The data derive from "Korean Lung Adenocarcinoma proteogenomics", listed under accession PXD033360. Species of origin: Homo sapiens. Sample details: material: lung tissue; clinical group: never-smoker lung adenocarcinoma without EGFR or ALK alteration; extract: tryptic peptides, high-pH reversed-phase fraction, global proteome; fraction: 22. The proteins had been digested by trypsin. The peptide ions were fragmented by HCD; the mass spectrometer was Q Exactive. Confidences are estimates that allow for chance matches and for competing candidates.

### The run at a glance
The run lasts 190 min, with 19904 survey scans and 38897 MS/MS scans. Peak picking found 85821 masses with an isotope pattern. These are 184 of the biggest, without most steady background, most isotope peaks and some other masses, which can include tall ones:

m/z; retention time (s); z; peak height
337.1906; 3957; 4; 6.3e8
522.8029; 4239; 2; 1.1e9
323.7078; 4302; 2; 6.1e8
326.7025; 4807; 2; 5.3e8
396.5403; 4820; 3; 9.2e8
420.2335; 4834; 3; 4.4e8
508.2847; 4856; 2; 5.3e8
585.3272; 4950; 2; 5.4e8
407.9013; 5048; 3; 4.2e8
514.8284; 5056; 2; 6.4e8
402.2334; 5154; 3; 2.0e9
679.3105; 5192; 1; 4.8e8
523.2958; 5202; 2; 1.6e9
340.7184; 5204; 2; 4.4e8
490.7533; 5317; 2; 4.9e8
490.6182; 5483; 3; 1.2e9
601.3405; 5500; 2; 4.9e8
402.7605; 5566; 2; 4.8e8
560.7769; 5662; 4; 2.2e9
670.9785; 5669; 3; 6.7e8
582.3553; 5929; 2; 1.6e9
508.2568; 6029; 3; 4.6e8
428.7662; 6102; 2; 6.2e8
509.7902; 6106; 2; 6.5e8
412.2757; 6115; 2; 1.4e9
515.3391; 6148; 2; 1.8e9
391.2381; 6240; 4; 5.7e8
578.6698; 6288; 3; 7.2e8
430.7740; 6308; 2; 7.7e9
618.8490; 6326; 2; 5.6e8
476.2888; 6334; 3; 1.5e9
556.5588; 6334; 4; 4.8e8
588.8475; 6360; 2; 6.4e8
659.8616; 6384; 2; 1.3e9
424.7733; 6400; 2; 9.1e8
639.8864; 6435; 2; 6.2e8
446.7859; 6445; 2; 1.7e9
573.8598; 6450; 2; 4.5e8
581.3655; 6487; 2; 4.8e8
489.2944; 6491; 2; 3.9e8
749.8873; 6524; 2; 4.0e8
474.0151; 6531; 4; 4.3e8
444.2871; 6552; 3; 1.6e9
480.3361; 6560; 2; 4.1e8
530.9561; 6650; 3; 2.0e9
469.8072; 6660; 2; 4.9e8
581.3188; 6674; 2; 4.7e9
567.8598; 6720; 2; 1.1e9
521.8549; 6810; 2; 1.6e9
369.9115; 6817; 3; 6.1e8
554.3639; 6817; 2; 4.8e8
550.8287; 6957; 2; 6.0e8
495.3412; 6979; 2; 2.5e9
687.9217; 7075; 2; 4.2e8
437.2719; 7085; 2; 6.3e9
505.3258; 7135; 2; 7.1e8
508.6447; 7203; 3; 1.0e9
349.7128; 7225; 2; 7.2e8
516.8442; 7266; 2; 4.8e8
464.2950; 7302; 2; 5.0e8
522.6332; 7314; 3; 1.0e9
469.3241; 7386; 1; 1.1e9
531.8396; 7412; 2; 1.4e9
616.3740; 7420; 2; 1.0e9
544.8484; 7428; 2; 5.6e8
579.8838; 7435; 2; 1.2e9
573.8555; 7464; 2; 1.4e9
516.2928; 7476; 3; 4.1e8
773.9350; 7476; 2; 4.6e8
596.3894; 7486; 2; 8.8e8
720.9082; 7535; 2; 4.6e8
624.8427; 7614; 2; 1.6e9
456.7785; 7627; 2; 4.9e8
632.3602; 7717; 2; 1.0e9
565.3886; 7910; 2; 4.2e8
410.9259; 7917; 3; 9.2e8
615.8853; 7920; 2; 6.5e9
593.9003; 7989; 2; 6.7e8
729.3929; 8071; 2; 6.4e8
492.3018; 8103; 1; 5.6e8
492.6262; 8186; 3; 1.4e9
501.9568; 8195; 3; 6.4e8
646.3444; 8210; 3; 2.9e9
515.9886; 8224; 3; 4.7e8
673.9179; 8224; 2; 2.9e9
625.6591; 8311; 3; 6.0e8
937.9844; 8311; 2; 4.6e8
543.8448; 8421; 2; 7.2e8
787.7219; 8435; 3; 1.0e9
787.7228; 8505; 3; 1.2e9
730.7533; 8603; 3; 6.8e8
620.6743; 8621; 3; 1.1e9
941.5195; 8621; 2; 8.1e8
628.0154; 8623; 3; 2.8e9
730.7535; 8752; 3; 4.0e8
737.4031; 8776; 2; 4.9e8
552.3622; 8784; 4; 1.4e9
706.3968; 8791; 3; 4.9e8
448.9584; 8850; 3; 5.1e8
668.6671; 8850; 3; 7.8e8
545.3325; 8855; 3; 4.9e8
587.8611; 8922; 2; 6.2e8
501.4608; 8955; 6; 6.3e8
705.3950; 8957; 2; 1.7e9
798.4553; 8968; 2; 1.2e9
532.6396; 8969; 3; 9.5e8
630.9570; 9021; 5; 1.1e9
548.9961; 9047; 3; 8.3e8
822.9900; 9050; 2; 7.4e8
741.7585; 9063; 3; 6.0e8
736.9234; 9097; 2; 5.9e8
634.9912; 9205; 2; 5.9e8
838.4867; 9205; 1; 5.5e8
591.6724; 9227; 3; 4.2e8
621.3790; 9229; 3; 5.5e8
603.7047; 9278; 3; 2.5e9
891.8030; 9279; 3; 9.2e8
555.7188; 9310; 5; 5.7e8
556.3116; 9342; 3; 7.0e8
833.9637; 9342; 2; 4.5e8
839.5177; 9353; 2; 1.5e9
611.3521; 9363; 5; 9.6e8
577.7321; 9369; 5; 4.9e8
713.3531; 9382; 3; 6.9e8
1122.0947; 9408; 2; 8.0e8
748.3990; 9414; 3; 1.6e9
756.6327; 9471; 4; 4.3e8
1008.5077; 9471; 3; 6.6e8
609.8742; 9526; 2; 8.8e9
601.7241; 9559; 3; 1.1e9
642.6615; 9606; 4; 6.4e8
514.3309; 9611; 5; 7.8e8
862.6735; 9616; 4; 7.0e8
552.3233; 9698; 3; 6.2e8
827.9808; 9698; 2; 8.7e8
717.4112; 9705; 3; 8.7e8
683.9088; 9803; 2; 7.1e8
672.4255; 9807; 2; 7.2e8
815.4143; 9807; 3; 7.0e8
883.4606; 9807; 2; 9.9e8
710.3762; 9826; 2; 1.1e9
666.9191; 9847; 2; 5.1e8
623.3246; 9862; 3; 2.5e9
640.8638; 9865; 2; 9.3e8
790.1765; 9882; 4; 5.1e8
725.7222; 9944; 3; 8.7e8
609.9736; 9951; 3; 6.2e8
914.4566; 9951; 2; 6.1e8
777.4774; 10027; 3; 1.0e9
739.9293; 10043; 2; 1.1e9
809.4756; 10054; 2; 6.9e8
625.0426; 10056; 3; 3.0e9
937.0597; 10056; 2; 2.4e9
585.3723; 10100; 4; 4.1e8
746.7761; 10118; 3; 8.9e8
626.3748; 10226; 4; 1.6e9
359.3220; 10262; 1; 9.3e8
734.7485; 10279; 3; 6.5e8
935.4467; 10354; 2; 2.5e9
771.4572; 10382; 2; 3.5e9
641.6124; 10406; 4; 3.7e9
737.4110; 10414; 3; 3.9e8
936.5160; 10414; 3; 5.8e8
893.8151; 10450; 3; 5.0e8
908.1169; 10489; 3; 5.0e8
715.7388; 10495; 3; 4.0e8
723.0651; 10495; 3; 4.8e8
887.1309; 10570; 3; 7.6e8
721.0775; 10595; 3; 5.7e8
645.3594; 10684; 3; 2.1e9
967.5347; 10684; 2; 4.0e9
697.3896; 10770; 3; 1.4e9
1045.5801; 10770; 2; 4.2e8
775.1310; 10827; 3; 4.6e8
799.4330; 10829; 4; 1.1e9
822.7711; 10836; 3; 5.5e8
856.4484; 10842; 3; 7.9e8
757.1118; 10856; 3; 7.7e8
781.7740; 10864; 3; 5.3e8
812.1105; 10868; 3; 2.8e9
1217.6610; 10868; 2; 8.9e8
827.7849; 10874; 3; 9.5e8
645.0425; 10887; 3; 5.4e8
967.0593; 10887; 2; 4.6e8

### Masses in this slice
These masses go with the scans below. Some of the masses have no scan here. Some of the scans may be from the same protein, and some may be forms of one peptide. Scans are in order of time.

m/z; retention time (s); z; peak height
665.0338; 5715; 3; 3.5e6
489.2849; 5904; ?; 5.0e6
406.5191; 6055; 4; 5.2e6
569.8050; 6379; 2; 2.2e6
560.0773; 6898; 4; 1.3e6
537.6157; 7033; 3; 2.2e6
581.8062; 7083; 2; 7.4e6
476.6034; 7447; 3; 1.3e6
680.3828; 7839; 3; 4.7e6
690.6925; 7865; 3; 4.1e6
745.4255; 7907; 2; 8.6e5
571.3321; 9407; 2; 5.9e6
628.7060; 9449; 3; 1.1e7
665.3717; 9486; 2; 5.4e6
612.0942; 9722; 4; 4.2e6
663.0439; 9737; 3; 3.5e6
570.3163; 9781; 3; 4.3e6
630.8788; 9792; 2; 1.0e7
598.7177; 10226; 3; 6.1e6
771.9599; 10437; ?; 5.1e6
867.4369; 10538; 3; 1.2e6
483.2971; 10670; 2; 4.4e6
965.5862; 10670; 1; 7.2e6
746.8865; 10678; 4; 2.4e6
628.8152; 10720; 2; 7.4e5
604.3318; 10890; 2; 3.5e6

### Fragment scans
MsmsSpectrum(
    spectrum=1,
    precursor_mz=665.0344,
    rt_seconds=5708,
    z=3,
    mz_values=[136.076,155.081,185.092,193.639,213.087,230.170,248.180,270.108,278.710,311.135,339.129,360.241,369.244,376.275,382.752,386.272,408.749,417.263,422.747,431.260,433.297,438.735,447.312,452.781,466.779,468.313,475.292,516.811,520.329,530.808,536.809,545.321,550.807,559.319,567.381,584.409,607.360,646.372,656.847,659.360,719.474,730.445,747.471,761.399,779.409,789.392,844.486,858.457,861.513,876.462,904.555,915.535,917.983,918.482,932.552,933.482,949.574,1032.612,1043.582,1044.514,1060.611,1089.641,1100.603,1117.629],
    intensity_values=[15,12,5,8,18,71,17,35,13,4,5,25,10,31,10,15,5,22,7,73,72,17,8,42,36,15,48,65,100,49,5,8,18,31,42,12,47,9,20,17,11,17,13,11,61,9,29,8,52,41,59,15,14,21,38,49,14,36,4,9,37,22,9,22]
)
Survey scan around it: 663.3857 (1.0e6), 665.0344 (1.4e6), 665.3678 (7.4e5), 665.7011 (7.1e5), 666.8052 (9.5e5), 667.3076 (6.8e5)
First choice: [TMT6plex]-RVVYNAQGPN[Deamidated]GSSGK[TMT6plex]
ID confidence: 95%
Also possible: none in contention
Source protein: Ras-related protein Rab-27B (RAB27B, O00194)
Fragment ions: y1 = 376.275; y2 = 433.297; y3 = 520.329; y4 = 607.360; y6 = 779.409; y7 = 876.462; y7^2 = 438.735; y8 = 933.482; b1 = 386.272; b1^2 = 193.639; b3 = 584.409; b4 = 747.471; b5 = 861.513; b5^2 = 431.260; b6 = 932.552; b6^2 = 466.779; b7 = 1060.611; b7^2 = 530.808; b8 = 1117.629; b8^2 = 559.319; y5-H2O = 646.372; y6-H2O = 761.399; y7-H2O = 858.457; y9-NH3 = 1044.514; b2-NH3 = 468.313; b3-NH3 = 567.381; b4-NH3 = 730.445; b5-NH3 = 844.486; b5-NH3^2 = 422.747; b7-NH3 = 1043.582; b8-NH3 = 1100.603; b8-NH3^2 = 550.807; b10-NH3^2 = 656.847; a4 = 719.474; a6 = 904.555; a7 = 1032.612; a8 = 1089.641; parent-NH3^3 = 659.360; GP internal = 155.081; PN[Deamidated]-CO internal = 185.092; PN[Deamidated] internal = 213.087; GPN[Deamidated] internal = 270.108; immonium Y = 136.076; cleaved tag = 230.170

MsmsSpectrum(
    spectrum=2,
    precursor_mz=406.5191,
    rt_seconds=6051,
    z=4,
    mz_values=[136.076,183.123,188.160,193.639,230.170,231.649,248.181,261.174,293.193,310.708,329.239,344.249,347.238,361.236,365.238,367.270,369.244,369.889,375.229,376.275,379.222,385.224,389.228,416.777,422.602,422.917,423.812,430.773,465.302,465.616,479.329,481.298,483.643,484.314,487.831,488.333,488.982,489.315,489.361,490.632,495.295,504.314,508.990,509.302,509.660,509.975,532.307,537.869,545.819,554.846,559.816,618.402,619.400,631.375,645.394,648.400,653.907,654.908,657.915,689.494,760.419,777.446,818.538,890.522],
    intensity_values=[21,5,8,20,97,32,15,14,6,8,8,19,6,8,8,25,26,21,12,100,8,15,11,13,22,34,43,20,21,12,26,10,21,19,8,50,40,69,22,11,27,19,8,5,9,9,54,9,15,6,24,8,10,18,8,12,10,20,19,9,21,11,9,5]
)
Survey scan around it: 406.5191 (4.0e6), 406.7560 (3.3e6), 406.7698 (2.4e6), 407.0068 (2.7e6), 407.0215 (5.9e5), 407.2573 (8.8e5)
First choice: [TMT6plex]-RYVELK[TMT6plex]K[TMT6plex]
ID confidence: 99%
Also possible: none in contention
Source protein: NADH dehydrogenase [ubiquinone] 1 alpha subcomplex subunit 2 (NDUFA2, O43678)
Fragment ions: y1 = 376.275; y2^2 = 367.270; y3^2 = 423.812; y4^2 = 488.333; y5^2 = 537.869; y6^2 = 619.400; b1^2 = 193.639; b3 = 648.400; b4 = 777.446; b4^2 = 389.228; b5 = 890.522; y4-H2O^2 = 479.329; b2-NH3 = 532.307; b3-NH3 = 631.375; b4-NH3 = 760.419; immonium Y = 136.076; cleaved tag = 230.170

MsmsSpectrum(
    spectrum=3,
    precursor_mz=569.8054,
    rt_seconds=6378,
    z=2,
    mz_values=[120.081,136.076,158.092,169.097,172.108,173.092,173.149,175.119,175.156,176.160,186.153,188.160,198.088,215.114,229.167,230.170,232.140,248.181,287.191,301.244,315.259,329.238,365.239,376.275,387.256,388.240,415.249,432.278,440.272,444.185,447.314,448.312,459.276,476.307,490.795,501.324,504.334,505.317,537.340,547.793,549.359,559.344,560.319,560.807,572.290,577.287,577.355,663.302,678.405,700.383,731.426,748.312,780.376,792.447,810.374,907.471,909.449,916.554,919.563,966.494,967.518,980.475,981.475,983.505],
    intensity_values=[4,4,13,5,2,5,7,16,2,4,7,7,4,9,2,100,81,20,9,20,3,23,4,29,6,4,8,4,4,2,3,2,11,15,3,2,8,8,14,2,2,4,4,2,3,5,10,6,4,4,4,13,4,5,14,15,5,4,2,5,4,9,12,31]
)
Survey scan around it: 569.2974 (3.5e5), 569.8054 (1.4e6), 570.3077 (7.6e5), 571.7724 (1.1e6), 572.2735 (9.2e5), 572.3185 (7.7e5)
First choice: [TMT6plex]-VFTTNN[Deamidated]GR
ID confidence: 99%
Also possible: none in contention
Source protein: Histone deacetylase complex subunit SAP18 (SAP18, O00422)
Fragment ions: y1 = 175.119; y2 = 232.140; y6 = 663.302; y7 = 810.374; b1 = 329.238; b2 = 476.307; b3 = 577.355; b4 = 678.405; b5 = 792.447; b6 = 907.471; y1-NH3 = 158.092; y2-NH3 = 215.114; y4-NH3 = 444.185; b3-H2O = 559.344; a1 = 301.244; a2 = 448.312; a3 = 549.359; immonium F = 120.081; cleaved tag = 230.170

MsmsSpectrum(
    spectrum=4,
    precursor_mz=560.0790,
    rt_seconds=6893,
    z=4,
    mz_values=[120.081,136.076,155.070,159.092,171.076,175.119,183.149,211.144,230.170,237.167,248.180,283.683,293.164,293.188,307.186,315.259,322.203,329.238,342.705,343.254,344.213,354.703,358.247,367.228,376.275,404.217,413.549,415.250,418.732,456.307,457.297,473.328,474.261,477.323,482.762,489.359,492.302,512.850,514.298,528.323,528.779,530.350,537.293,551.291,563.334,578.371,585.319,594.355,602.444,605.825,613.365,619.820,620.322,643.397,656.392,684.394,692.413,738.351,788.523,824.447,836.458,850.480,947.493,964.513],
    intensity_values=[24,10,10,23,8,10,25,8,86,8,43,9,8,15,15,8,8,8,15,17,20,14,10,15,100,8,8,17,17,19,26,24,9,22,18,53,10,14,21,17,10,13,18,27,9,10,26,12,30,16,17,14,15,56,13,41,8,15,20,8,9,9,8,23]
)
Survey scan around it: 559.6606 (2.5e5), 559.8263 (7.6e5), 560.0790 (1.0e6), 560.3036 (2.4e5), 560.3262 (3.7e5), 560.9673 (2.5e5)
First choice: [TMT6plex]-NLHNQQHHPLWLIK[TMT6plex] at M+1
ID confidence: 99%
Also possible: none in contention
Source protein: Phenylalanine--tRNA ligase, mitochondrial (FARS2, O95363)
Fragment ions: y1 = 376.275; y2 = 489.359; y3 = 602.444; y4 = 788.523; b1 = 344.213; b2 = 457.297; b3 = 594.355; b4^2 = 354.703; b5 = 836.458; b5^2 = 418.732; b6 = 964.513; b6^2 = 482.762; b7^2 = 551.291; b8^2 = 619.820; b8^3 = 413.549; y9-NH3^2 = 692.413; b6-NH3 = 947.493; immonium W = 159.092; cleaved tag = 230.170; b8^2 isotope = 620.322

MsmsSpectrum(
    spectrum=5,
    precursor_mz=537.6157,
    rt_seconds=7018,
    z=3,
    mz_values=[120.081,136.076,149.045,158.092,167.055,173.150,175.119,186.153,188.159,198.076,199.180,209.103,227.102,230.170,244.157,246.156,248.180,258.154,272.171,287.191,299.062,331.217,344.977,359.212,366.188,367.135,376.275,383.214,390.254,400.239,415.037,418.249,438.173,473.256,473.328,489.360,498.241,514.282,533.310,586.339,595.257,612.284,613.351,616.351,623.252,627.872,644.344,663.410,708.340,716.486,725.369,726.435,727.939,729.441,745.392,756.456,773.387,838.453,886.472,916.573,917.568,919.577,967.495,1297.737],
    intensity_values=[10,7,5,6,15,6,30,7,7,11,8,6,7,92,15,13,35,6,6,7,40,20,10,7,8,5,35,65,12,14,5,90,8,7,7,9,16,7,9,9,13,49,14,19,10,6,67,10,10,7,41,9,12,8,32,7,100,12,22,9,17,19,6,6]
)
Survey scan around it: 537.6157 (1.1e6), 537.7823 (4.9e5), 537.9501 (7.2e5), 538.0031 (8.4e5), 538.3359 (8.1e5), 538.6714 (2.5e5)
First choice: [TMT6plex]-TSPEELLNDHAR
ID confidence: 99%
Also possible: none in contention
Source protein: Sperm protein associated with the nucleus on the X chromosome A (SPANXA1, Q9NS26) (or a close relative)
Fragment ions: y1 = 175.119; y2 = 246.156; y3 = 383.214; y4 = 498.241; y5 = 612.284; y6 = 725.369; y7 = 838.453; y8 = 967.495; b1 = 331.217; b2 = 418.249; b4 = 644.344; b5 = 773.387; b6 = 886.472; y1-NH3 = 158.092; y3-NH3 = 366.188; y5-NH3 = 595.257; y6-NH3 = 708.340; b2-H2O = 400.239; a2 = 390.254; a4 = 616.351; a5 = 745.392; HA internal = 209.103; PE internal = 227.102; NDH internal = 367.135; NDHA internal = 438.173; cleaved tag = 230.170

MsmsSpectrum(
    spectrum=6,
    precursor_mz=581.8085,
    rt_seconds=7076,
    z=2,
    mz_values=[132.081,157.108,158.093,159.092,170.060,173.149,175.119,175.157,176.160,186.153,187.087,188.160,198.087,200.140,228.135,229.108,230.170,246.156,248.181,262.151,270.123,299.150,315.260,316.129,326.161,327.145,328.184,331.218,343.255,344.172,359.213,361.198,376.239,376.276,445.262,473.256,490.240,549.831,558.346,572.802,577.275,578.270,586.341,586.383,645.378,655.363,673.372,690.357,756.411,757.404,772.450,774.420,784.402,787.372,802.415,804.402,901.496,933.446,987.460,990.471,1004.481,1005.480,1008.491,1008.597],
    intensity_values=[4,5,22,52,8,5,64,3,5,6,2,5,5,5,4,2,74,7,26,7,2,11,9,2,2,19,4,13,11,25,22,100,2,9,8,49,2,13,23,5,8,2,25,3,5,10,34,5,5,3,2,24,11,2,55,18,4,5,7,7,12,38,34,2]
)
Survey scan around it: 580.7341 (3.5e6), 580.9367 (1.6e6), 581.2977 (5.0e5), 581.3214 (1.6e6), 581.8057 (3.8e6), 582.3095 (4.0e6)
First choice: [TMT6plex]-ENISEWR
ID confidence: 99%
Also possible: none in contention
Source protein: Ribose-phosphate pyrophosphokinase 1 (PRPS1, P60891)
Fragment ions: y1 = 175.119; y2 = 361.198; y3 = 490.240; y4 = 577.275; y5 = 690.357; y6 = 804.402; b1 = 359.213; b2 = 473.256; b3 = 586.341; b4 = 673.372; b5 = 802.415; y1-H2O = 157.108; y1-NH3 = 158.093; y2-NH3 = 344.172; y6-NH3 = 787.372; b4-H2O = 655.363; b5-H2O = 784.402; a1 = 331.218; a2 = 445.262; a3 = 558.346; a4 = 645.378; a5 = 774.420; parent-H2O^2 = 572.802; NI-CO internal = 200.140; NI internal = 228.135; EW internal = 316.129; immonium W = 159.092; cleaved tag = 230.170

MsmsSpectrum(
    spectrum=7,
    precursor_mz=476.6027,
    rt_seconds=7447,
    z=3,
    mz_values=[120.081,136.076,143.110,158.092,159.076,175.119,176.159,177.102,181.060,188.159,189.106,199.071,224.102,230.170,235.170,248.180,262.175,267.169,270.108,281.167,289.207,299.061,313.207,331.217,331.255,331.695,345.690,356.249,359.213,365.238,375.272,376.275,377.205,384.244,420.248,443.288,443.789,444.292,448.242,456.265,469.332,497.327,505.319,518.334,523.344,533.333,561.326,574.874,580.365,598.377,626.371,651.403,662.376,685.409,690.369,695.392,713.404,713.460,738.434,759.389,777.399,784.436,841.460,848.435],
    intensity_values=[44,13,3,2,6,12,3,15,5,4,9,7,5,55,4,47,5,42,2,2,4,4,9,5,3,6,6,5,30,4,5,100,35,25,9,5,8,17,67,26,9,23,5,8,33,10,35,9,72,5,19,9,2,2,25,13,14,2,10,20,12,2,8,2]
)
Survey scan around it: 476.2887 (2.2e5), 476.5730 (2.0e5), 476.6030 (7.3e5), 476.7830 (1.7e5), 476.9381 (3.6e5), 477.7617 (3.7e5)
First choice: [TMT6plex]-M[Oxidation]AIESAGFK[TMT6plex]
ID confidence: 99%
Also possible: none in contention
Source protein: Calpain-1 catalytic subunit (CAPN1, P07384)
Fragment ions: y1 = 376.275; y2 = 523.344; y2^2 = 262.175; y3 = 580.365; y4 = 651.403; y5 = 738.434; b1 = 377.205; b2 = 448.242; b3 = 561.326; b4 = 690.369; b5 = 777.399; b6 = 848.435; b2-CH4SO = 384.244; b3-CH4SO = 497.327; b4-CH4SO = 626.371; b5-CH4SO = 713.404; b5-H2O = 759.389; b6-CH4SO = 784.436; b7-CH4SO = 841.460; a2 = 420.248; a3 = 533.333; a4 = 662.376; SA internal = 159.076; immonium F = 120.081; cleaved tag = 230.170

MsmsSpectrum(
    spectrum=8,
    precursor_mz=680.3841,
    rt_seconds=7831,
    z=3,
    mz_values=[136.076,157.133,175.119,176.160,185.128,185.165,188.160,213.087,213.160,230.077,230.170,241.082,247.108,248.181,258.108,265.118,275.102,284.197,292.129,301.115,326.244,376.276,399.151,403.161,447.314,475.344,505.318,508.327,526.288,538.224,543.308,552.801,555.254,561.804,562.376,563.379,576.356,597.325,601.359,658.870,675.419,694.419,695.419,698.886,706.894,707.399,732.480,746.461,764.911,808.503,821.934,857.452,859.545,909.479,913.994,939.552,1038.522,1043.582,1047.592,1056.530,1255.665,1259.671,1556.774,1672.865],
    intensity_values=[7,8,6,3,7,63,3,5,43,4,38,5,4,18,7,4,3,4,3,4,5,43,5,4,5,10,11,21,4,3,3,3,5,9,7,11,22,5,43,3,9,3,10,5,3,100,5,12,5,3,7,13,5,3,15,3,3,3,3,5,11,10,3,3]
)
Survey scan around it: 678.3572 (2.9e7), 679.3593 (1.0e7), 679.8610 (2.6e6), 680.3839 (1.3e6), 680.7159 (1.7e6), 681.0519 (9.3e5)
First choice: IVLANDPDADRLAVAEK[TMT6plex]
ID confidence: 99%
Also possible: none in contention
Source protein: Phosphopentomutase (PGM2, Q96G03)
Fragment ions: y1 = 376.276; y2 = 505.318; y3 = 576.356; y4 = 675.419; y5 = 746.461; y6 = 859.545; y7^2 = 508.327; y9^2 = 601.359; y10^2 = 658.870; y11^2 = 707.399; y12^2 = 764.911; y13^2 = 821.934; y14^2 = 857.452; y15^2 = 913.994; b2 = 213.160; b3 = 326.244; y11-NH3^2 = 698.886; a2 = 185.165; LA-CO internal = 157.133; LA internal = 185.128; DP internal = 213.087; ND internal = 230.077; VLA internal = 284.197; AND internal = 301.115; DPDA internal = 399.151; PDADR internal = 555.254; cleaved tag = 230.170

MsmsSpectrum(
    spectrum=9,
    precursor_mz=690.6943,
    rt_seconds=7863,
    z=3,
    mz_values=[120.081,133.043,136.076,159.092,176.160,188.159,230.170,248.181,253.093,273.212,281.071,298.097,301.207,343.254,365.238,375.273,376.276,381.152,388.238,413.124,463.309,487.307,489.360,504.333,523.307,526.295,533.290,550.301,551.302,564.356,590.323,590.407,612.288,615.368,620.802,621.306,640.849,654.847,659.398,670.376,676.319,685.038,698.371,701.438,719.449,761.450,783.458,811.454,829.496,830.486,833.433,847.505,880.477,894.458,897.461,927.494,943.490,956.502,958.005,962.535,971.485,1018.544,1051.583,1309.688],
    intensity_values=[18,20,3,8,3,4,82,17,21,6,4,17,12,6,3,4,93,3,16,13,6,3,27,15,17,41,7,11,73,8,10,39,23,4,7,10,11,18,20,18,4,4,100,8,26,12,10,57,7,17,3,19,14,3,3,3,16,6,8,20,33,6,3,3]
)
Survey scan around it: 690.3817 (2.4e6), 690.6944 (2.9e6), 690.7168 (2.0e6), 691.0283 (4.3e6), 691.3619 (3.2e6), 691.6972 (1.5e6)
First choice: [TMT6plex]-ASYFIC[Carbamidomethyl]HDQETIK[TMT6plex]
ID confidence: 99%
Also possible: none in contention
Source protein: Phosphopentomutase (PGM2, Q96G03)
Fragment ions: y1 = 376.276; y2 = 489.360; y3 = 590.407; y4 = 719.449; y5 = 847.505; y6 = 962.535; y7^2 = 550.301; b1 = 301.207; b2 = 388.238; b3 = 551.302; b4 = 698.371; b5 = 811.454; b6 = 971.485; b8^2 = 612.288; b9^2 = 676.319; y4-H2O = 701.438; y5-H2O = 829.496; y5-NH3 = 830.486; y8-H2O^2 = 621.306; b3-H2O = 533.290; a1 = 273.212; a3 = 523.307; a4 = 670.376; a5 = 783.458; a6 = 943.490; HD internal = 253.093; C[Carbamidomethyl]H internal = 298.097; HDQ internal = 381.152; C[Carbamidomethyl]HD internal = 413.124; immonium F = 120.081; immonium C(cam) = 133.043; immonium Y = 136.076; cleaved tag = 230.170

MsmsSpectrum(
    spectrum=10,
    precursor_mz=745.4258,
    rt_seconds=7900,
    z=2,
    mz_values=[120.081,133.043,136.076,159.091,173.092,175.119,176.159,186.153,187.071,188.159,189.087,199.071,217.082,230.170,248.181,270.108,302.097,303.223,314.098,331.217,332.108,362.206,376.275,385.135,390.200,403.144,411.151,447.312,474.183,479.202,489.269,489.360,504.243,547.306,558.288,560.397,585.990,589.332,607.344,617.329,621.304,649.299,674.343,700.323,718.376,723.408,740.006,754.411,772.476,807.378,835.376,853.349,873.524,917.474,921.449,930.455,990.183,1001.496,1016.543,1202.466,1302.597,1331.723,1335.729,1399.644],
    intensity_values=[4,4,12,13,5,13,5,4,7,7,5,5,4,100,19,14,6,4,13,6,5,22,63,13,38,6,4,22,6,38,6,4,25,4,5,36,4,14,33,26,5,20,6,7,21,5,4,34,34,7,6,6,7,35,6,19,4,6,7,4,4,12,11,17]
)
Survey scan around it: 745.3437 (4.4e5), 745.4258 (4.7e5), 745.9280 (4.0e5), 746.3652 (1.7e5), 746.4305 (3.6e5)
First choice: [TMT6plex]-C[Carbamidomethyl]NLTPDALK[TMT6plex]
ID confidence: 99%
Also possible: none in contention
Source protein: Calpain-1 catalytic subunit (CAPN1, P07384)
Fragment ions: y1 = 376.275; y2 = 489.360; y3 = 560.397; y5 = 772.476; y6 = 873.524; b1 = 390.200; b2 = 504.243; b3 = 617.329; b4 = 718.376; b6 = 930.455; b7 = 1001.496; a1 = 362.206; a3 = 589.332; immonium C(cam) = 133.043; cleaved tag = 230.170

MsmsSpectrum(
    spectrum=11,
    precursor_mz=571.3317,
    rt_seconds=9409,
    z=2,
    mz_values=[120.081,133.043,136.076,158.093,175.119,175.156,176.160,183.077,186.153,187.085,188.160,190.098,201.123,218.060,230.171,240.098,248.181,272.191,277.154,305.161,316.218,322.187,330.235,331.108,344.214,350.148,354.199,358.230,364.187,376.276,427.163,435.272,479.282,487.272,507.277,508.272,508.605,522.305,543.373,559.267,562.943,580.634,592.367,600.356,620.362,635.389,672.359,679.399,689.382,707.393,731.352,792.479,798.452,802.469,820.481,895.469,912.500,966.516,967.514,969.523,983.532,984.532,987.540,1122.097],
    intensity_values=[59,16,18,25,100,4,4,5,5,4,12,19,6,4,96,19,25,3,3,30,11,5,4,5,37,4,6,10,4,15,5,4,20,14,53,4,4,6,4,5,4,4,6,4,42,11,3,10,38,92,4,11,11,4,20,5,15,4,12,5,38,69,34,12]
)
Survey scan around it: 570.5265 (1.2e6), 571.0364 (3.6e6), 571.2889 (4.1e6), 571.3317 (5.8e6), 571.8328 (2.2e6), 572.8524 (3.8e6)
First choice: [TMT6plex]-NYLSIFR
ID confidence: 99%
Also possible: none in contention
Source protein: Calpain-1 catalytic subunit (CAPN1, P07384)
Fragment ions: y1 = 175.119; y2 = 322.187; y3 = 435.272; y4 = 522.305; y5 = 635.389; y6 = 798.452; b1 = 344.214; b2 = 507.277; b3 = 620.362; b4 = 707.393; b5 = 820.481; y1-NH3 = 158.093; y2-NH3 = 305.161; b4-H2O = 689.382; b5-H2O = 802.469; a1 = 316.218; a2 = 479.282; a3 = 592.367; a4 = 679.399; a5 = 792.479; LS internal = 201.123; YL internal = 277.154; YLS internal = 364.187; immonium F = 120.081; immonium Y = 136.076; cleaved tag = 230.171

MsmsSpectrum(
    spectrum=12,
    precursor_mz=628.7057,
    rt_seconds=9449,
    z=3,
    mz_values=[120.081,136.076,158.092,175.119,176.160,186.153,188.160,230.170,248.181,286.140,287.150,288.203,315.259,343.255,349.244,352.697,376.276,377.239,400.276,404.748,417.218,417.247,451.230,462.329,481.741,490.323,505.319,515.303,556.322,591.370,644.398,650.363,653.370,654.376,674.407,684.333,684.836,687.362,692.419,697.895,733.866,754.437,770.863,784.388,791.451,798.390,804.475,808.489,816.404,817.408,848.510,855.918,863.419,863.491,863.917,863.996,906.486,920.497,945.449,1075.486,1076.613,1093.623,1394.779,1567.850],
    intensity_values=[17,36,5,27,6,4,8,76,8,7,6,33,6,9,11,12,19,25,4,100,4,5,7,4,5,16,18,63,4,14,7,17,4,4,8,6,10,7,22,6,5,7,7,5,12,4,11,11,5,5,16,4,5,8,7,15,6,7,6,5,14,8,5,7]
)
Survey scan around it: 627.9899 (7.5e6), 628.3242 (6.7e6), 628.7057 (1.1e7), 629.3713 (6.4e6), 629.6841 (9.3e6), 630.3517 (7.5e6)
First choice: [TMT6plex]-FITTVGIDFREK[TMT6plex]
ID confidence: 99%
Also possible: none in contention
Source protein: Ras-related protein Rab-27B (RAB27B, O00194) (or a close relative)
Fragment ions: y1 = 376.276; y2 = 505.319; y4 = 808.489; y4^2 = 404.748; y7 = 1093.623; y10 = 1394.779; y10^2 = 697.895; y11^2 = 754.437; b1 = 377.239; b2 = 490.323; b3 = 591.370; b4 = 692.419; b6 = 848.510; b8 = 1076.613; y3-NH3 = 644.398; y5-NH3 = 906.486; b4-H2O = 674.407; a1 = 349.244; a2 = 462.329; GID internal = 286.140; immonium F = 120.081; cleaved tag = 230.170

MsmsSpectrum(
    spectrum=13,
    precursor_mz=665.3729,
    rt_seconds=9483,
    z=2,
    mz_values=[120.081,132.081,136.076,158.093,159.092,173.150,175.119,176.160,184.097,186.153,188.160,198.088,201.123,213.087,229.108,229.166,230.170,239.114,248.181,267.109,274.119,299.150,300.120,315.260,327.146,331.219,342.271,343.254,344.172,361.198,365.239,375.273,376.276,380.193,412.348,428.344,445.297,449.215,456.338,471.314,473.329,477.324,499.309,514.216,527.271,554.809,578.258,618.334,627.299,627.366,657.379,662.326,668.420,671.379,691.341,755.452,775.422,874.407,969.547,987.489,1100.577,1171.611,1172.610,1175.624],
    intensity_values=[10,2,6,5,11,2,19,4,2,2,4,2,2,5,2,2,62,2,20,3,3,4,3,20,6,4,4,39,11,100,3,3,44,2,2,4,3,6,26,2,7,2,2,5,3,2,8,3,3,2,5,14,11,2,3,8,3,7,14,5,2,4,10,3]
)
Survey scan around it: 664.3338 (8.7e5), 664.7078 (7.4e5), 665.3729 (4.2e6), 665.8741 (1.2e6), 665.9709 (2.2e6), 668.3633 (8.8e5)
First choice: [TMT6plex]-ILPDSVDWR
ID confidence: 99%
Also possible: none in contention
Source protein: Cathepsin S (CTSS, P25774)
Fragment ions: y1 = 175.119; y2 = 361.198; y5 = 662.326; y7 = 874.407; y8 = 987.489; b1 = 343.254; b2 = 456.338; b4 = 668.420; b5 = 755.452; b7 = 969.547; y1-NH3 = 158.093; y2-NH3 = 344.172; a1 = 315.260; a2 = 428.344; PD internal = 213.087; PDS internal = 300.120; PDSVD internal = 514.216; immonium W = 159.092; cleaved tag = 230.170

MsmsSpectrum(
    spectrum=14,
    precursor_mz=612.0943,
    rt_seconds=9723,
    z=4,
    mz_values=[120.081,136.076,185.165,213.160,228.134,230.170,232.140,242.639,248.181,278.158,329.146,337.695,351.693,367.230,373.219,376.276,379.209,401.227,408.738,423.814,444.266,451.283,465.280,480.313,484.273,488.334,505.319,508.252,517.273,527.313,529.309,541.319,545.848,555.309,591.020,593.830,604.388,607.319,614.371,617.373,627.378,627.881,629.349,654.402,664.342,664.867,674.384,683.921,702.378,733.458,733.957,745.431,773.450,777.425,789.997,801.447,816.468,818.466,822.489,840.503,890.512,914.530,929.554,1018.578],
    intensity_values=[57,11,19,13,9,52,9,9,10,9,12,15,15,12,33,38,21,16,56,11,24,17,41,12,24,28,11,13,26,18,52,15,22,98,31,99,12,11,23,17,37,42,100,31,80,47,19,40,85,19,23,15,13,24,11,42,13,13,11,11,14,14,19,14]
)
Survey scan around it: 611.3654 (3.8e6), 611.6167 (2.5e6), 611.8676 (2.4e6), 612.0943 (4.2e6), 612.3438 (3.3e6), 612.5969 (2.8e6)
First choice: [TMT6plex]-HIHQALQEAAVQLLGVEGRF
ID confidence: 99%
Also possible: none in contention
Source protein: Phenylalanine--tRNA ligase, mitochondrial (FARS2, O95363)
Fragment ions: y3 = 379.209; y4 = 508.252; y5 = 607.319; y6 = 664.342; y7 = 777.425; y8 = 890.512; b1 = 367.230; b2 = 480.313; b3 = 617.373; b4 = 745.431; b4^2 = 373.219; b5 = 816.468; b5^2 = 408.738; b6 = 929.554; b6^2 = 465.280; b7^2 = 529.309; b8^2 = 593.830; b9^2 = 629.349; b10^2 = 664.867; VQ internal = 228.134; QEA internal = 329.146; immonium F = 120.081; cleaved tag = 230.170

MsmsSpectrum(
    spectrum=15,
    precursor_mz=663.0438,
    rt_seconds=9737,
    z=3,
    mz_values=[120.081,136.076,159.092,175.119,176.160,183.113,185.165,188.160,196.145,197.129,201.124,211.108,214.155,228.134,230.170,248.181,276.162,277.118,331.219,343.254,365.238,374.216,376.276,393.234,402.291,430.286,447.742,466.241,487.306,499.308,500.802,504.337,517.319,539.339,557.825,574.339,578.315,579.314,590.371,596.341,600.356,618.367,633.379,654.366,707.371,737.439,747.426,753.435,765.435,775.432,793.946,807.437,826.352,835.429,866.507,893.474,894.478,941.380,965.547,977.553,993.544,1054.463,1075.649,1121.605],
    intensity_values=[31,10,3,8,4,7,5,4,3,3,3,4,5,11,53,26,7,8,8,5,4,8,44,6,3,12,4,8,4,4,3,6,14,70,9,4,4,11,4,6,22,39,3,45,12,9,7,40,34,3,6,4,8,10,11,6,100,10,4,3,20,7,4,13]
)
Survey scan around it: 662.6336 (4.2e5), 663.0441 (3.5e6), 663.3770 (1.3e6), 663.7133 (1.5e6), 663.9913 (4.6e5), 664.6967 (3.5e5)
First choice: [TMT6plex]-TVSTFEVQIVDYK[TMT6plex]
ID confidence: 99%
Also possible: none in contention
Source protein: EGF domain-specific O-linked N-acetylglucosamine transferase (EOGT, Q5NDL2)
Fragment ions: y1 = 376.276; y2 = 539.339; y3 = 654.366; y4 = 753.435; b1 = 331.219; b2 = 430.286; b3 = 517.319; b4 = 618.367; b5 = 765.435; b6 = 894.478; b7 = 993.544; b8 = 1121.605; y6-NH3 = 977.553; b3-H2O = 499.308; b4-H2O = 600.356; b5-H2O = 747.426; a2 = 402.291; a4 = 590.371; a5 = 737.439; a7 = 965.547; VQ internal = 228.134; FE internal = 277.118; immonium F = 120.081; immonium Y = 136.076; cleaved tag = 230.170
Looks chimeric with: [TMT6plex]-YWQQVIDMNDYQR (3+), giving y1 = 175.119; y3 = 466.241; b2 = 579.314; b3 = 707.371; y6 = 826.352; b4 = 835.429; y7 = 941.380; y8 = 1054.463

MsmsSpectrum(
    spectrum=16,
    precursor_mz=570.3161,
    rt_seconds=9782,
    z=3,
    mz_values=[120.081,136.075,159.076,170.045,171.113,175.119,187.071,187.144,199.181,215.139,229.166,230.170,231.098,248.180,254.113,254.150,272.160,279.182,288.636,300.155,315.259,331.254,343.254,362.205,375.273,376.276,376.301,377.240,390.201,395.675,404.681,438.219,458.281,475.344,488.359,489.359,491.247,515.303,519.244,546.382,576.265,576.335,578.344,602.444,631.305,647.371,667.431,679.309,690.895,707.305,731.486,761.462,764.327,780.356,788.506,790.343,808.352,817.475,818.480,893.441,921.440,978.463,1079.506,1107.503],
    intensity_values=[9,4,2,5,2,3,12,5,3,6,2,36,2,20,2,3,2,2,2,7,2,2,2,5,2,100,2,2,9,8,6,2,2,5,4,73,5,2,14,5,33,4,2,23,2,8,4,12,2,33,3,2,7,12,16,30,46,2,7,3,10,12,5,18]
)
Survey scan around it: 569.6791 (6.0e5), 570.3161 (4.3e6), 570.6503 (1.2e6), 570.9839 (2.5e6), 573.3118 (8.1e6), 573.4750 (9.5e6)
First choice: [TMT6plex]-C[Carbamidomethyl]EGMTLGELLK[TMT6plex]
ID confidence: 99%
Also possible: none in contention
Source protein: Sp110 nuclear body protein (SP110, Q9HB58)
Fragment ions: y1 = 376.276; y2 = 489.359; y3 = 602.444; y4 = 731.486; y5 = 788.506; b1 = 390.201; b2 = 519.244; b3 = 576.265; b4 = 707.305; b5 = 808.352; b6 = 921.440; b7 = 978.463; b8 = 1107.503; b5-H2O = 790.343; a1 = 362.205; a2 = 491.247; a4 = 679.309; a5 = 780.356; a6 = 893.441; a8 = 1079.506; EG-CO internal = 159.076; LG internal = 171.113; EG internal = 187.071; TL-CO internal = 187.144; TL internal = 215.139; TLG-H2O internal = 254.150; TLG internal = 272.160; LGE internal = 300.155; cleaved tag = 230.170

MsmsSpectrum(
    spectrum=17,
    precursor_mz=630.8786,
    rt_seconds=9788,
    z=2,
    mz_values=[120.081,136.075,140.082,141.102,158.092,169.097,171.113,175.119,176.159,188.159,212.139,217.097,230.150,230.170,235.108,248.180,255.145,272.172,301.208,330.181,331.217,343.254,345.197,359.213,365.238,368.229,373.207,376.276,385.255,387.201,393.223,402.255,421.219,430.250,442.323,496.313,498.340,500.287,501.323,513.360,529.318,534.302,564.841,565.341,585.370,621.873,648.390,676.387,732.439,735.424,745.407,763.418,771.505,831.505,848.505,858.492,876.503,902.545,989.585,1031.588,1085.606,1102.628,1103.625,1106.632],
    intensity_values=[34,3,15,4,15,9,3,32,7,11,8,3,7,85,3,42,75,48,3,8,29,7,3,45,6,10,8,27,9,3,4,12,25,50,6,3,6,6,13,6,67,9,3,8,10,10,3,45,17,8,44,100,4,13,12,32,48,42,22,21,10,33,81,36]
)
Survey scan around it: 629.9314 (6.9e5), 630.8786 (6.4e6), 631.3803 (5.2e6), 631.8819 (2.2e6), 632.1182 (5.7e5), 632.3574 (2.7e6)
First choice: [TMT6plex]-EAVFSLLPR
ID confidence: 99%
Also possible: none in contention
Source protein: EGF domain-specific O-linked N-acetylglucosamine transferase (EOGT, Q5NDL2)
Fragment ions: y1 = 175.119; y2 = 272.172; y3 = 385.255; y4 = 498.340; y5 = 585.370; y6 = 732.439; y7 = 831.505; y8 = 902.545; b1 = 359.213; b2 = 430.250; b3 = 529.318; b4 = 676.387; b5 = 763.418; b6 = 876.503; b7 = 989.585; y1-NH3 = 158.092; y2-NH3 = 255.145; y3-NH3 = 368.229; b5-H2O = 745.407; b6-H2O = 858.492; a1 = 331.217; a2 = 402.255; a3 = 501.323; a4 = 648.390; a5 = 735.424; a6 = 848.505; parent-H2O^2 = 621.873; AV internal = 171.113; FS-H2O internal = 217.097; FS internal = 235.108; immonium F = 120.081; cleaved tag = 230.170

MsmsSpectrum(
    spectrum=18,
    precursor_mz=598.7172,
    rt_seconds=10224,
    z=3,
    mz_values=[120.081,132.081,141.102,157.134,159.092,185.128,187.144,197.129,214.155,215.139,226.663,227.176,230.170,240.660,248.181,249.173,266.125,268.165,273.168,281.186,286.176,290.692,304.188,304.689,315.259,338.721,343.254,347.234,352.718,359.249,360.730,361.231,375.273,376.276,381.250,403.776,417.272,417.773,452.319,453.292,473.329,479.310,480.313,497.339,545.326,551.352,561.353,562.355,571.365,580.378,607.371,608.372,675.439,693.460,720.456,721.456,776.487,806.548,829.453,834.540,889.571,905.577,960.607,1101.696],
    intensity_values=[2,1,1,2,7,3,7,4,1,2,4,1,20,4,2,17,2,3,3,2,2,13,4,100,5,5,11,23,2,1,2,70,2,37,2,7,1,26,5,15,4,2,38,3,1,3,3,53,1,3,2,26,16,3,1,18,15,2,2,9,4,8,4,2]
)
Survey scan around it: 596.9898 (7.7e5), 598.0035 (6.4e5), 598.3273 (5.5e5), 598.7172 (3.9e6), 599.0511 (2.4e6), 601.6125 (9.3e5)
First choice: [TMT6plex]-LHQLLALTLWK[TMT6plex]
ID confidence: 99%
Also possible: none in contention
Source protein: Golgi to ER traffic protein 4 homolog (GET4, Q7L5D6)
Fragment ions: y1 = 376.276; y2 = 562.355; y3 = 675.439; y4 = 776.487; y5 = 889.571; y6 = 960.607; b1 = 343.254; b2 = 480.313; b2^2 = 240.660; b3 = 608.372; b3^2 = 304.689; b4 = 721.456; b4^2 = 361.231; b5 = 834.540; b5^2 = 417.773; b6 = 905.577; b6^2 = 453.292; y1-NH3 = 359.249; y2-NH3 = 545.326; y2-NH3^2 = 273.168; b4-NH3^2 = 352.718; b8-H2O = 1101.696; b8-H2O^2 = 551.352; a1 = 315.259; a2 = 452.319; a3 = 580.378; a4 = 693.460; a5 = 806.548; LA-CO internal = 157.134; LA internal = 185.128; LT-CO internal = 187.144; LT-H2O internal = 197.129; LT internal = 215.139; LL internal = 227.176; HQ internal = 266.125; ALT-H2O internal = 268.165; ALT internal = 286.176; immonium W = 159.092; cleaved tag = 230.170

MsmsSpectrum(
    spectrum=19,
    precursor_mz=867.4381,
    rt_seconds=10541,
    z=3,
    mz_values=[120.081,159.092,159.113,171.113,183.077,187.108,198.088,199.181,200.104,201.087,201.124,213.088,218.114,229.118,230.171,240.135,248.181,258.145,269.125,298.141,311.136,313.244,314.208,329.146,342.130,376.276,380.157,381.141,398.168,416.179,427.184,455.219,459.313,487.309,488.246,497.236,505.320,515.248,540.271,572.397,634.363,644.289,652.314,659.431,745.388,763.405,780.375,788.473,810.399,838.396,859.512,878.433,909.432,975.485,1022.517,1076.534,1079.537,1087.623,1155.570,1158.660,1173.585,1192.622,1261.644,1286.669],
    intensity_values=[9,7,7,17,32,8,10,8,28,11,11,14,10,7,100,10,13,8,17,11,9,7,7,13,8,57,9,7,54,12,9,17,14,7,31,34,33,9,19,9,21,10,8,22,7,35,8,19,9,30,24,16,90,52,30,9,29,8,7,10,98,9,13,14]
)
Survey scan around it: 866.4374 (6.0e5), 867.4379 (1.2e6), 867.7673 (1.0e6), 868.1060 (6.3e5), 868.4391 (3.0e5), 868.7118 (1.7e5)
First choice: [Acetyl]-SAQSVEEDSILIIPTPDEEEK[TMT6plex]
ID confidence: 99%
Also possible: none in contention
Source protein: Zinc finger protein 24 (ZNF24, P17028)
Fragment ions: y1 = 376.276; y2 = 505.320; y3 = 634.363; y4 = 763.405; y5 = 878.433; y6 = 975.485; y6^2 = 488.246; y7 = 1076.534; y8 = 1173.585; y9 = 1286.669; b2 = 201.087; b3 = 329.146; b4 = 416.179; b5 = 515.248; b6 = 644.289; y2-H2O = 487.309; y4-H2O = 745.388; y8-H2O = 1155.570; b2-H2O = 183.077; b3-H2O = 311.136; b4-H2O = 398.168; b5-H2O = 497.236; SV-CO internal = 159.113; SV internal = 187.108; AQ internal = 200.104; SI internal = 201.124; PD internal = 213.088; VE internal = 229.118; SIL internal = 314.208; PDE internal = 342.130; cleaved tag = 230.171

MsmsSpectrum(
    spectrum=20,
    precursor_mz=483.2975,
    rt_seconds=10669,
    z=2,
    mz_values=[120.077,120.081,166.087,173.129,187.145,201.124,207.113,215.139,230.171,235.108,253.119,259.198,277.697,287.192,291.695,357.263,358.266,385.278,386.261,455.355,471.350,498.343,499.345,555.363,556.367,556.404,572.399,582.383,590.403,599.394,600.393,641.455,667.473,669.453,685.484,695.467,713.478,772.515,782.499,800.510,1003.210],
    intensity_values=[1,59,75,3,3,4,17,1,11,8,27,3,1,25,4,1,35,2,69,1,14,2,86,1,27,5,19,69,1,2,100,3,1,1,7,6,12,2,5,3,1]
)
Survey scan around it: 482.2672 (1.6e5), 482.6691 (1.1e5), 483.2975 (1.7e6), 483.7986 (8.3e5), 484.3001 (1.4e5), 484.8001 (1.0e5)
First choice: [TMT6plex]-GVLTLSF
ID confidence: 99%
Also possible: none in contention
Source protein: Phosphopentomutase (PGM2, Q96G03)
Fragment ions: y1 = 166.087; y2 = 253.119; b1 = 287.192; b2 = 386.261; b3 = 499.345; b4 = 600.393; b5 = 713.478; b6 = 800.510; y2-H2O = 235.108; b4-H2O = 582.383; b5-H2O = 695.467; b6-H2O = 782.499; a1 = 259.198; a2 = 358.266; a3 = 471.350; a4 = 572.399; a5 = 685.484; a6 = 772.515; LS-CO internal = 173.129; LT-CO internal = 187.145; LS internal = 201.124; LT internal = 215.139; immonium F = 120.081; cleaved tag = 230.171

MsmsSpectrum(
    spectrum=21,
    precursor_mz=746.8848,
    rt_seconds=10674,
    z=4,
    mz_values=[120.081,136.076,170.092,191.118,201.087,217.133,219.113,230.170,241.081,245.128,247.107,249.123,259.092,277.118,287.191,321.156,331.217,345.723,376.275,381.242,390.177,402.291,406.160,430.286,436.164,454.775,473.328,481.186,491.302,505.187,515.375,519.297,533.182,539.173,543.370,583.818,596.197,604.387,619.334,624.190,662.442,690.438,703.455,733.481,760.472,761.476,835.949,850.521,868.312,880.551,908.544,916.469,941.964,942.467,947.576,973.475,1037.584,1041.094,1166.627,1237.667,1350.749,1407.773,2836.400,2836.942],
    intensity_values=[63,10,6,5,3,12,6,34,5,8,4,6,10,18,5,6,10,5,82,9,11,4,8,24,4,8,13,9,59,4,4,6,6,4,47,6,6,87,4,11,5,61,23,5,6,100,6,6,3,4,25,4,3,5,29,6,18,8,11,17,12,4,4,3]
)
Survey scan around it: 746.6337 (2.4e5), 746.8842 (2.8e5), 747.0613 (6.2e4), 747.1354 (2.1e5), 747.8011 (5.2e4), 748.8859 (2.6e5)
First choice: [TMT6plex]-TVLFAFEEAIGYM[Oxidation]C[Carbamidomethyl]C[Carbamidomethyl]PFVLDK[TMT6plex]
ID confidence: 90%
Also possible: none in contention
Source protein: Phosphopentomutase (PGM2, Q96G03)
Fragment ions: y1 = 376.275; y2 = 491.302; y3 = 604.387; y4 = 703.455; y5 = 850.521; y6 = 947.576; b1 = 331.217; b2 = 430.286; b3 = 543.370; b4 = 690.438; b5 = 761.476; b6 = 908.544; b7 = 1037.584; b8 = 1166.627; b9 = 1237.667; b10 = 1350.749; b11 = 1407.773; a2 = 402.291; a3 = 515.375; a4 = 662.442; a5 = 733.481; a6 = 880.551; FA-CO internal = 191.118; EA internal = 201.087; PF-CO internal = 217.133; FA internal = 219.113; EE-H2O internal = 241.081; PF internal = 245.128; FE-CO internal = 249.123; EE internal = 259.092; FE internal = 277.118; FEE internal = 406.160; immonium F = 120.081; immonium Y = 136.076; cleaved tag = 230.170

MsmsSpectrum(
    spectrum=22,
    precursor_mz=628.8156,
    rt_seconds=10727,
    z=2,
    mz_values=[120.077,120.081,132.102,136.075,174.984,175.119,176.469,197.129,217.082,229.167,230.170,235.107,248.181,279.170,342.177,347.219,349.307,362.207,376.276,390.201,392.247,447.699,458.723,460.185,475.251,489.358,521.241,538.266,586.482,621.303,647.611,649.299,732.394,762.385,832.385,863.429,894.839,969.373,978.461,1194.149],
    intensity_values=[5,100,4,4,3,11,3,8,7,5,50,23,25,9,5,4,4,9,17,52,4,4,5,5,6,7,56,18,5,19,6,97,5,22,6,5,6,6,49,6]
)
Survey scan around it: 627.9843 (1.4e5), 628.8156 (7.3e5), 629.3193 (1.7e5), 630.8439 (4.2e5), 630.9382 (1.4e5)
First choice: [TMT6plex]-C[Carbamidomethyl]MQLTDFI
ID confidence: 99%
Also possible: none in contention
Source protein: Large ribosomal subunit protein eL14 (RPL14, P50914)
Fragment ions: y1 = 132.102; y2 = 279.170; b1 = 390.201; b2 = 521.241; b3 = 649.299; b4 = 762.385; b5 = 863.429; b6 = 978.461; a1 = 362.207; a3 = 621.303; TD internal = 217.082; immonium F = 120.081; cleaved tag = 230.170

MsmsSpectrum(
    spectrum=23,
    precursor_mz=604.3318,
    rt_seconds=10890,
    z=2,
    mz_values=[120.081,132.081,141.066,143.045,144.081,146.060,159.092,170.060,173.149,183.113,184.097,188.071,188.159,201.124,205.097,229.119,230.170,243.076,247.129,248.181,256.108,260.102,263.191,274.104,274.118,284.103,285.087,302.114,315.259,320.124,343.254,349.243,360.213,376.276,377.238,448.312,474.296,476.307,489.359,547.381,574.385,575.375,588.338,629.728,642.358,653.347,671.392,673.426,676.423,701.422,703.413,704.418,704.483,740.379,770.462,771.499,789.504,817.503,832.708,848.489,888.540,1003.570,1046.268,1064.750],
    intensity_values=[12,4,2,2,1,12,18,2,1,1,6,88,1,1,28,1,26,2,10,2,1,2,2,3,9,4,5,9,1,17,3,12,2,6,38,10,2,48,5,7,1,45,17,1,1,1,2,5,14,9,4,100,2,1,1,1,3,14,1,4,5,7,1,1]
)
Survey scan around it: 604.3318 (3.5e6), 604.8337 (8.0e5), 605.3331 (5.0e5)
First choice: [TMT6plex]-FVVEIADW
ID confidence: 99%
Also possible: none in contention
Source protein: Peptidyl-prolyl cis-trans isomerase C (PPIC, P45877)
Fragment ions: y1 = 205.097; y2 = 320.124; b1 = 377.238; b2 = 476.307; b3 = 575.375; b4 = 704.418; b5 = 817.503; b6 = 888.540; b7 = 1003.570; y2-H2O = 302.114; a1 = 349.243; a2 = 448.312; a3 = 547.381; a4 = 676.423; a5 = 789.504; VE-CO internal = 201.124; VE internal = 229.119; immonium F = 120.081; immonium W = 159.092; cleaved tag = 230.170

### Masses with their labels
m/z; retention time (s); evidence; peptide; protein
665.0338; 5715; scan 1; [TMT6plex]-RVVYNAQGPN[Deamidated]GSSGK[TMT6plex]; RAB27B
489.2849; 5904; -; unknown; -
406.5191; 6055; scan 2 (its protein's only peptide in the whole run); [TMT6plex]-RYVELK[TMT6plex]K[TMT6plex]; NDUFA2 (rests on one peptide)
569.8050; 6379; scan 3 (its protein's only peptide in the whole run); [TMT6plex]-VFTTNN[Deamidated]GR; SAP18 (rests on one peptide)
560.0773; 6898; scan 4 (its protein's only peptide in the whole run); [TMT6plex]-NLHNQQHHPLWLIK[TMT6plex] at M+1; FARS2 (rests on one peptide)
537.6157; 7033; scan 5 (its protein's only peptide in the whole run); [TMT6plex]-TSPEELLNDHAR; SPANXA1 (or a close relative) (rests on one peptide)
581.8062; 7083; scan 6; [TMT6plex]-ENISEWR; PRPS1
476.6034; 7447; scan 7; [TMT6plex]-M[Oxidation]AIESAGFK[TMT6plex]; CAPN1
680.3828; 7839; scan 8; IVLANDPDADRLAVAEK[TMT6plex]; PGM2
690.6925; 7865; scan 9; [TMT6plex]-ASYFIC[Carbamidomethyl]HDQETIK[TMT6plex]; PGM2
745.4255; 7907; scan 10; [TMT6plex]-C[Carbamidomethyl]NLTPDALK[TMT6plex]; CAPN1
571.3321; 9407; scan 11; [TMT6plex]-NYLSIFR; CAPN1
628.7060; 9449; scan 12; [TMT6plex]-FITTVGIDFREK[TMT6plex]; RAB27B (or a close relative)
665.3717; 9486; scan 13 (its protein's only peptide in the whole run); [TMT6plex]-ILPDSVDWR; CTSS (rests on one peptide)
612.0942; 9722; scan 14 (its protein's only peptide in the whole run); [TMT6plex]-HIHQALQEAAVQLLGVEGRF; FARS2 (rests on one peptide)
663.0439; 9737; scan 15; [TMT6plex]-TVSTFEVQIVDYK[TMT6plex]; EOGT
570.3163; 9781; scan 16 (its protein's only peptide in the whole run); [TMT6plex]-C[Carbamidomethyl]EGMTLGELLK[TMT6plex]; SP110 (rests on one peptide)
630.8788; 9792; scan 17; [TMT6plex]-EAVFSLLPR; EOGT
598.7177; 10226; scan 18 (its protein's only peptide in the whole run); [TMT6plex]-LHQLLALTLWK[TMT6plex]; GET4 (rests on one peptide)
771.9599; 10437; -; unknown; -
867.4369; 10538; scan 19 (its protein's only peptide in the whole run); [Acetyl]-SAQSVEEDSILIIPTPDEEEK[TMT6plex]; ZNF24 (rests on one peptide)
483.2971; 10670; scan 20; [TMT6plex]-GVLTLSF; PGM2
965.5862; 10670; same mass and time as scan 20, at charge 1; [TMT6plex]-GVLTLSF; PGM2
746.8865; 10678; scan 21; [TMT6plex]-TVLFAFEEAIGYM[Oxidation]C[Carbamidomethyl]C[Carbamidomethyl]PFVLDK[TMT6plex]; PGM2
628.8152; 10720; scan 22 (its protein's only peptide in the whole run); [TMT6plex]-C[Carbamidomethyl]MQLTDFI; RPL14 (rests on one peptide)
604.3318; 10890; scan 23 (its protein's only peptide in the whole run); [TMT6plex]-FVVEIADW; PPIC (rests on one peptide)

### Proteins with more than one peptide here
- Scans 1 and 12: 2 peptides of Ras-related protein Rab-27B (RAB27B, O00194). These scans cover residues 38-64 of its 218 residues. 1 of the peptides could also come from a close relative.
- Scans 4 and 14: 2 peptides of Phenylalanine--tRNA ligase, mitochondrial (FARS2, O95363). These scans cover residues 77-90 and 432-451 of its 451 residues.
- Scans 7, 10 and 11: 3 peptides of Calpain-1 catalytic subunit (CAPN1, P07384). These scans cover residues 351-359, 619-625 and 642-650 of its 714 residues.
- Scans 8, 9, 20 and 21: 4 peptides of Phosphopentomutase (PGM2, Q96G03). These scans cover residues 301-307, 317-333, 418-438 and 479-491 of its 612 residues.
- Scans 15 and 17: 2 peptides of EGF domain-specific O-linked N-acetylglucosamine transferase (EOGT, Q5NDL2). These scans cover residues 313-321 and 391-403 of its 527 residues.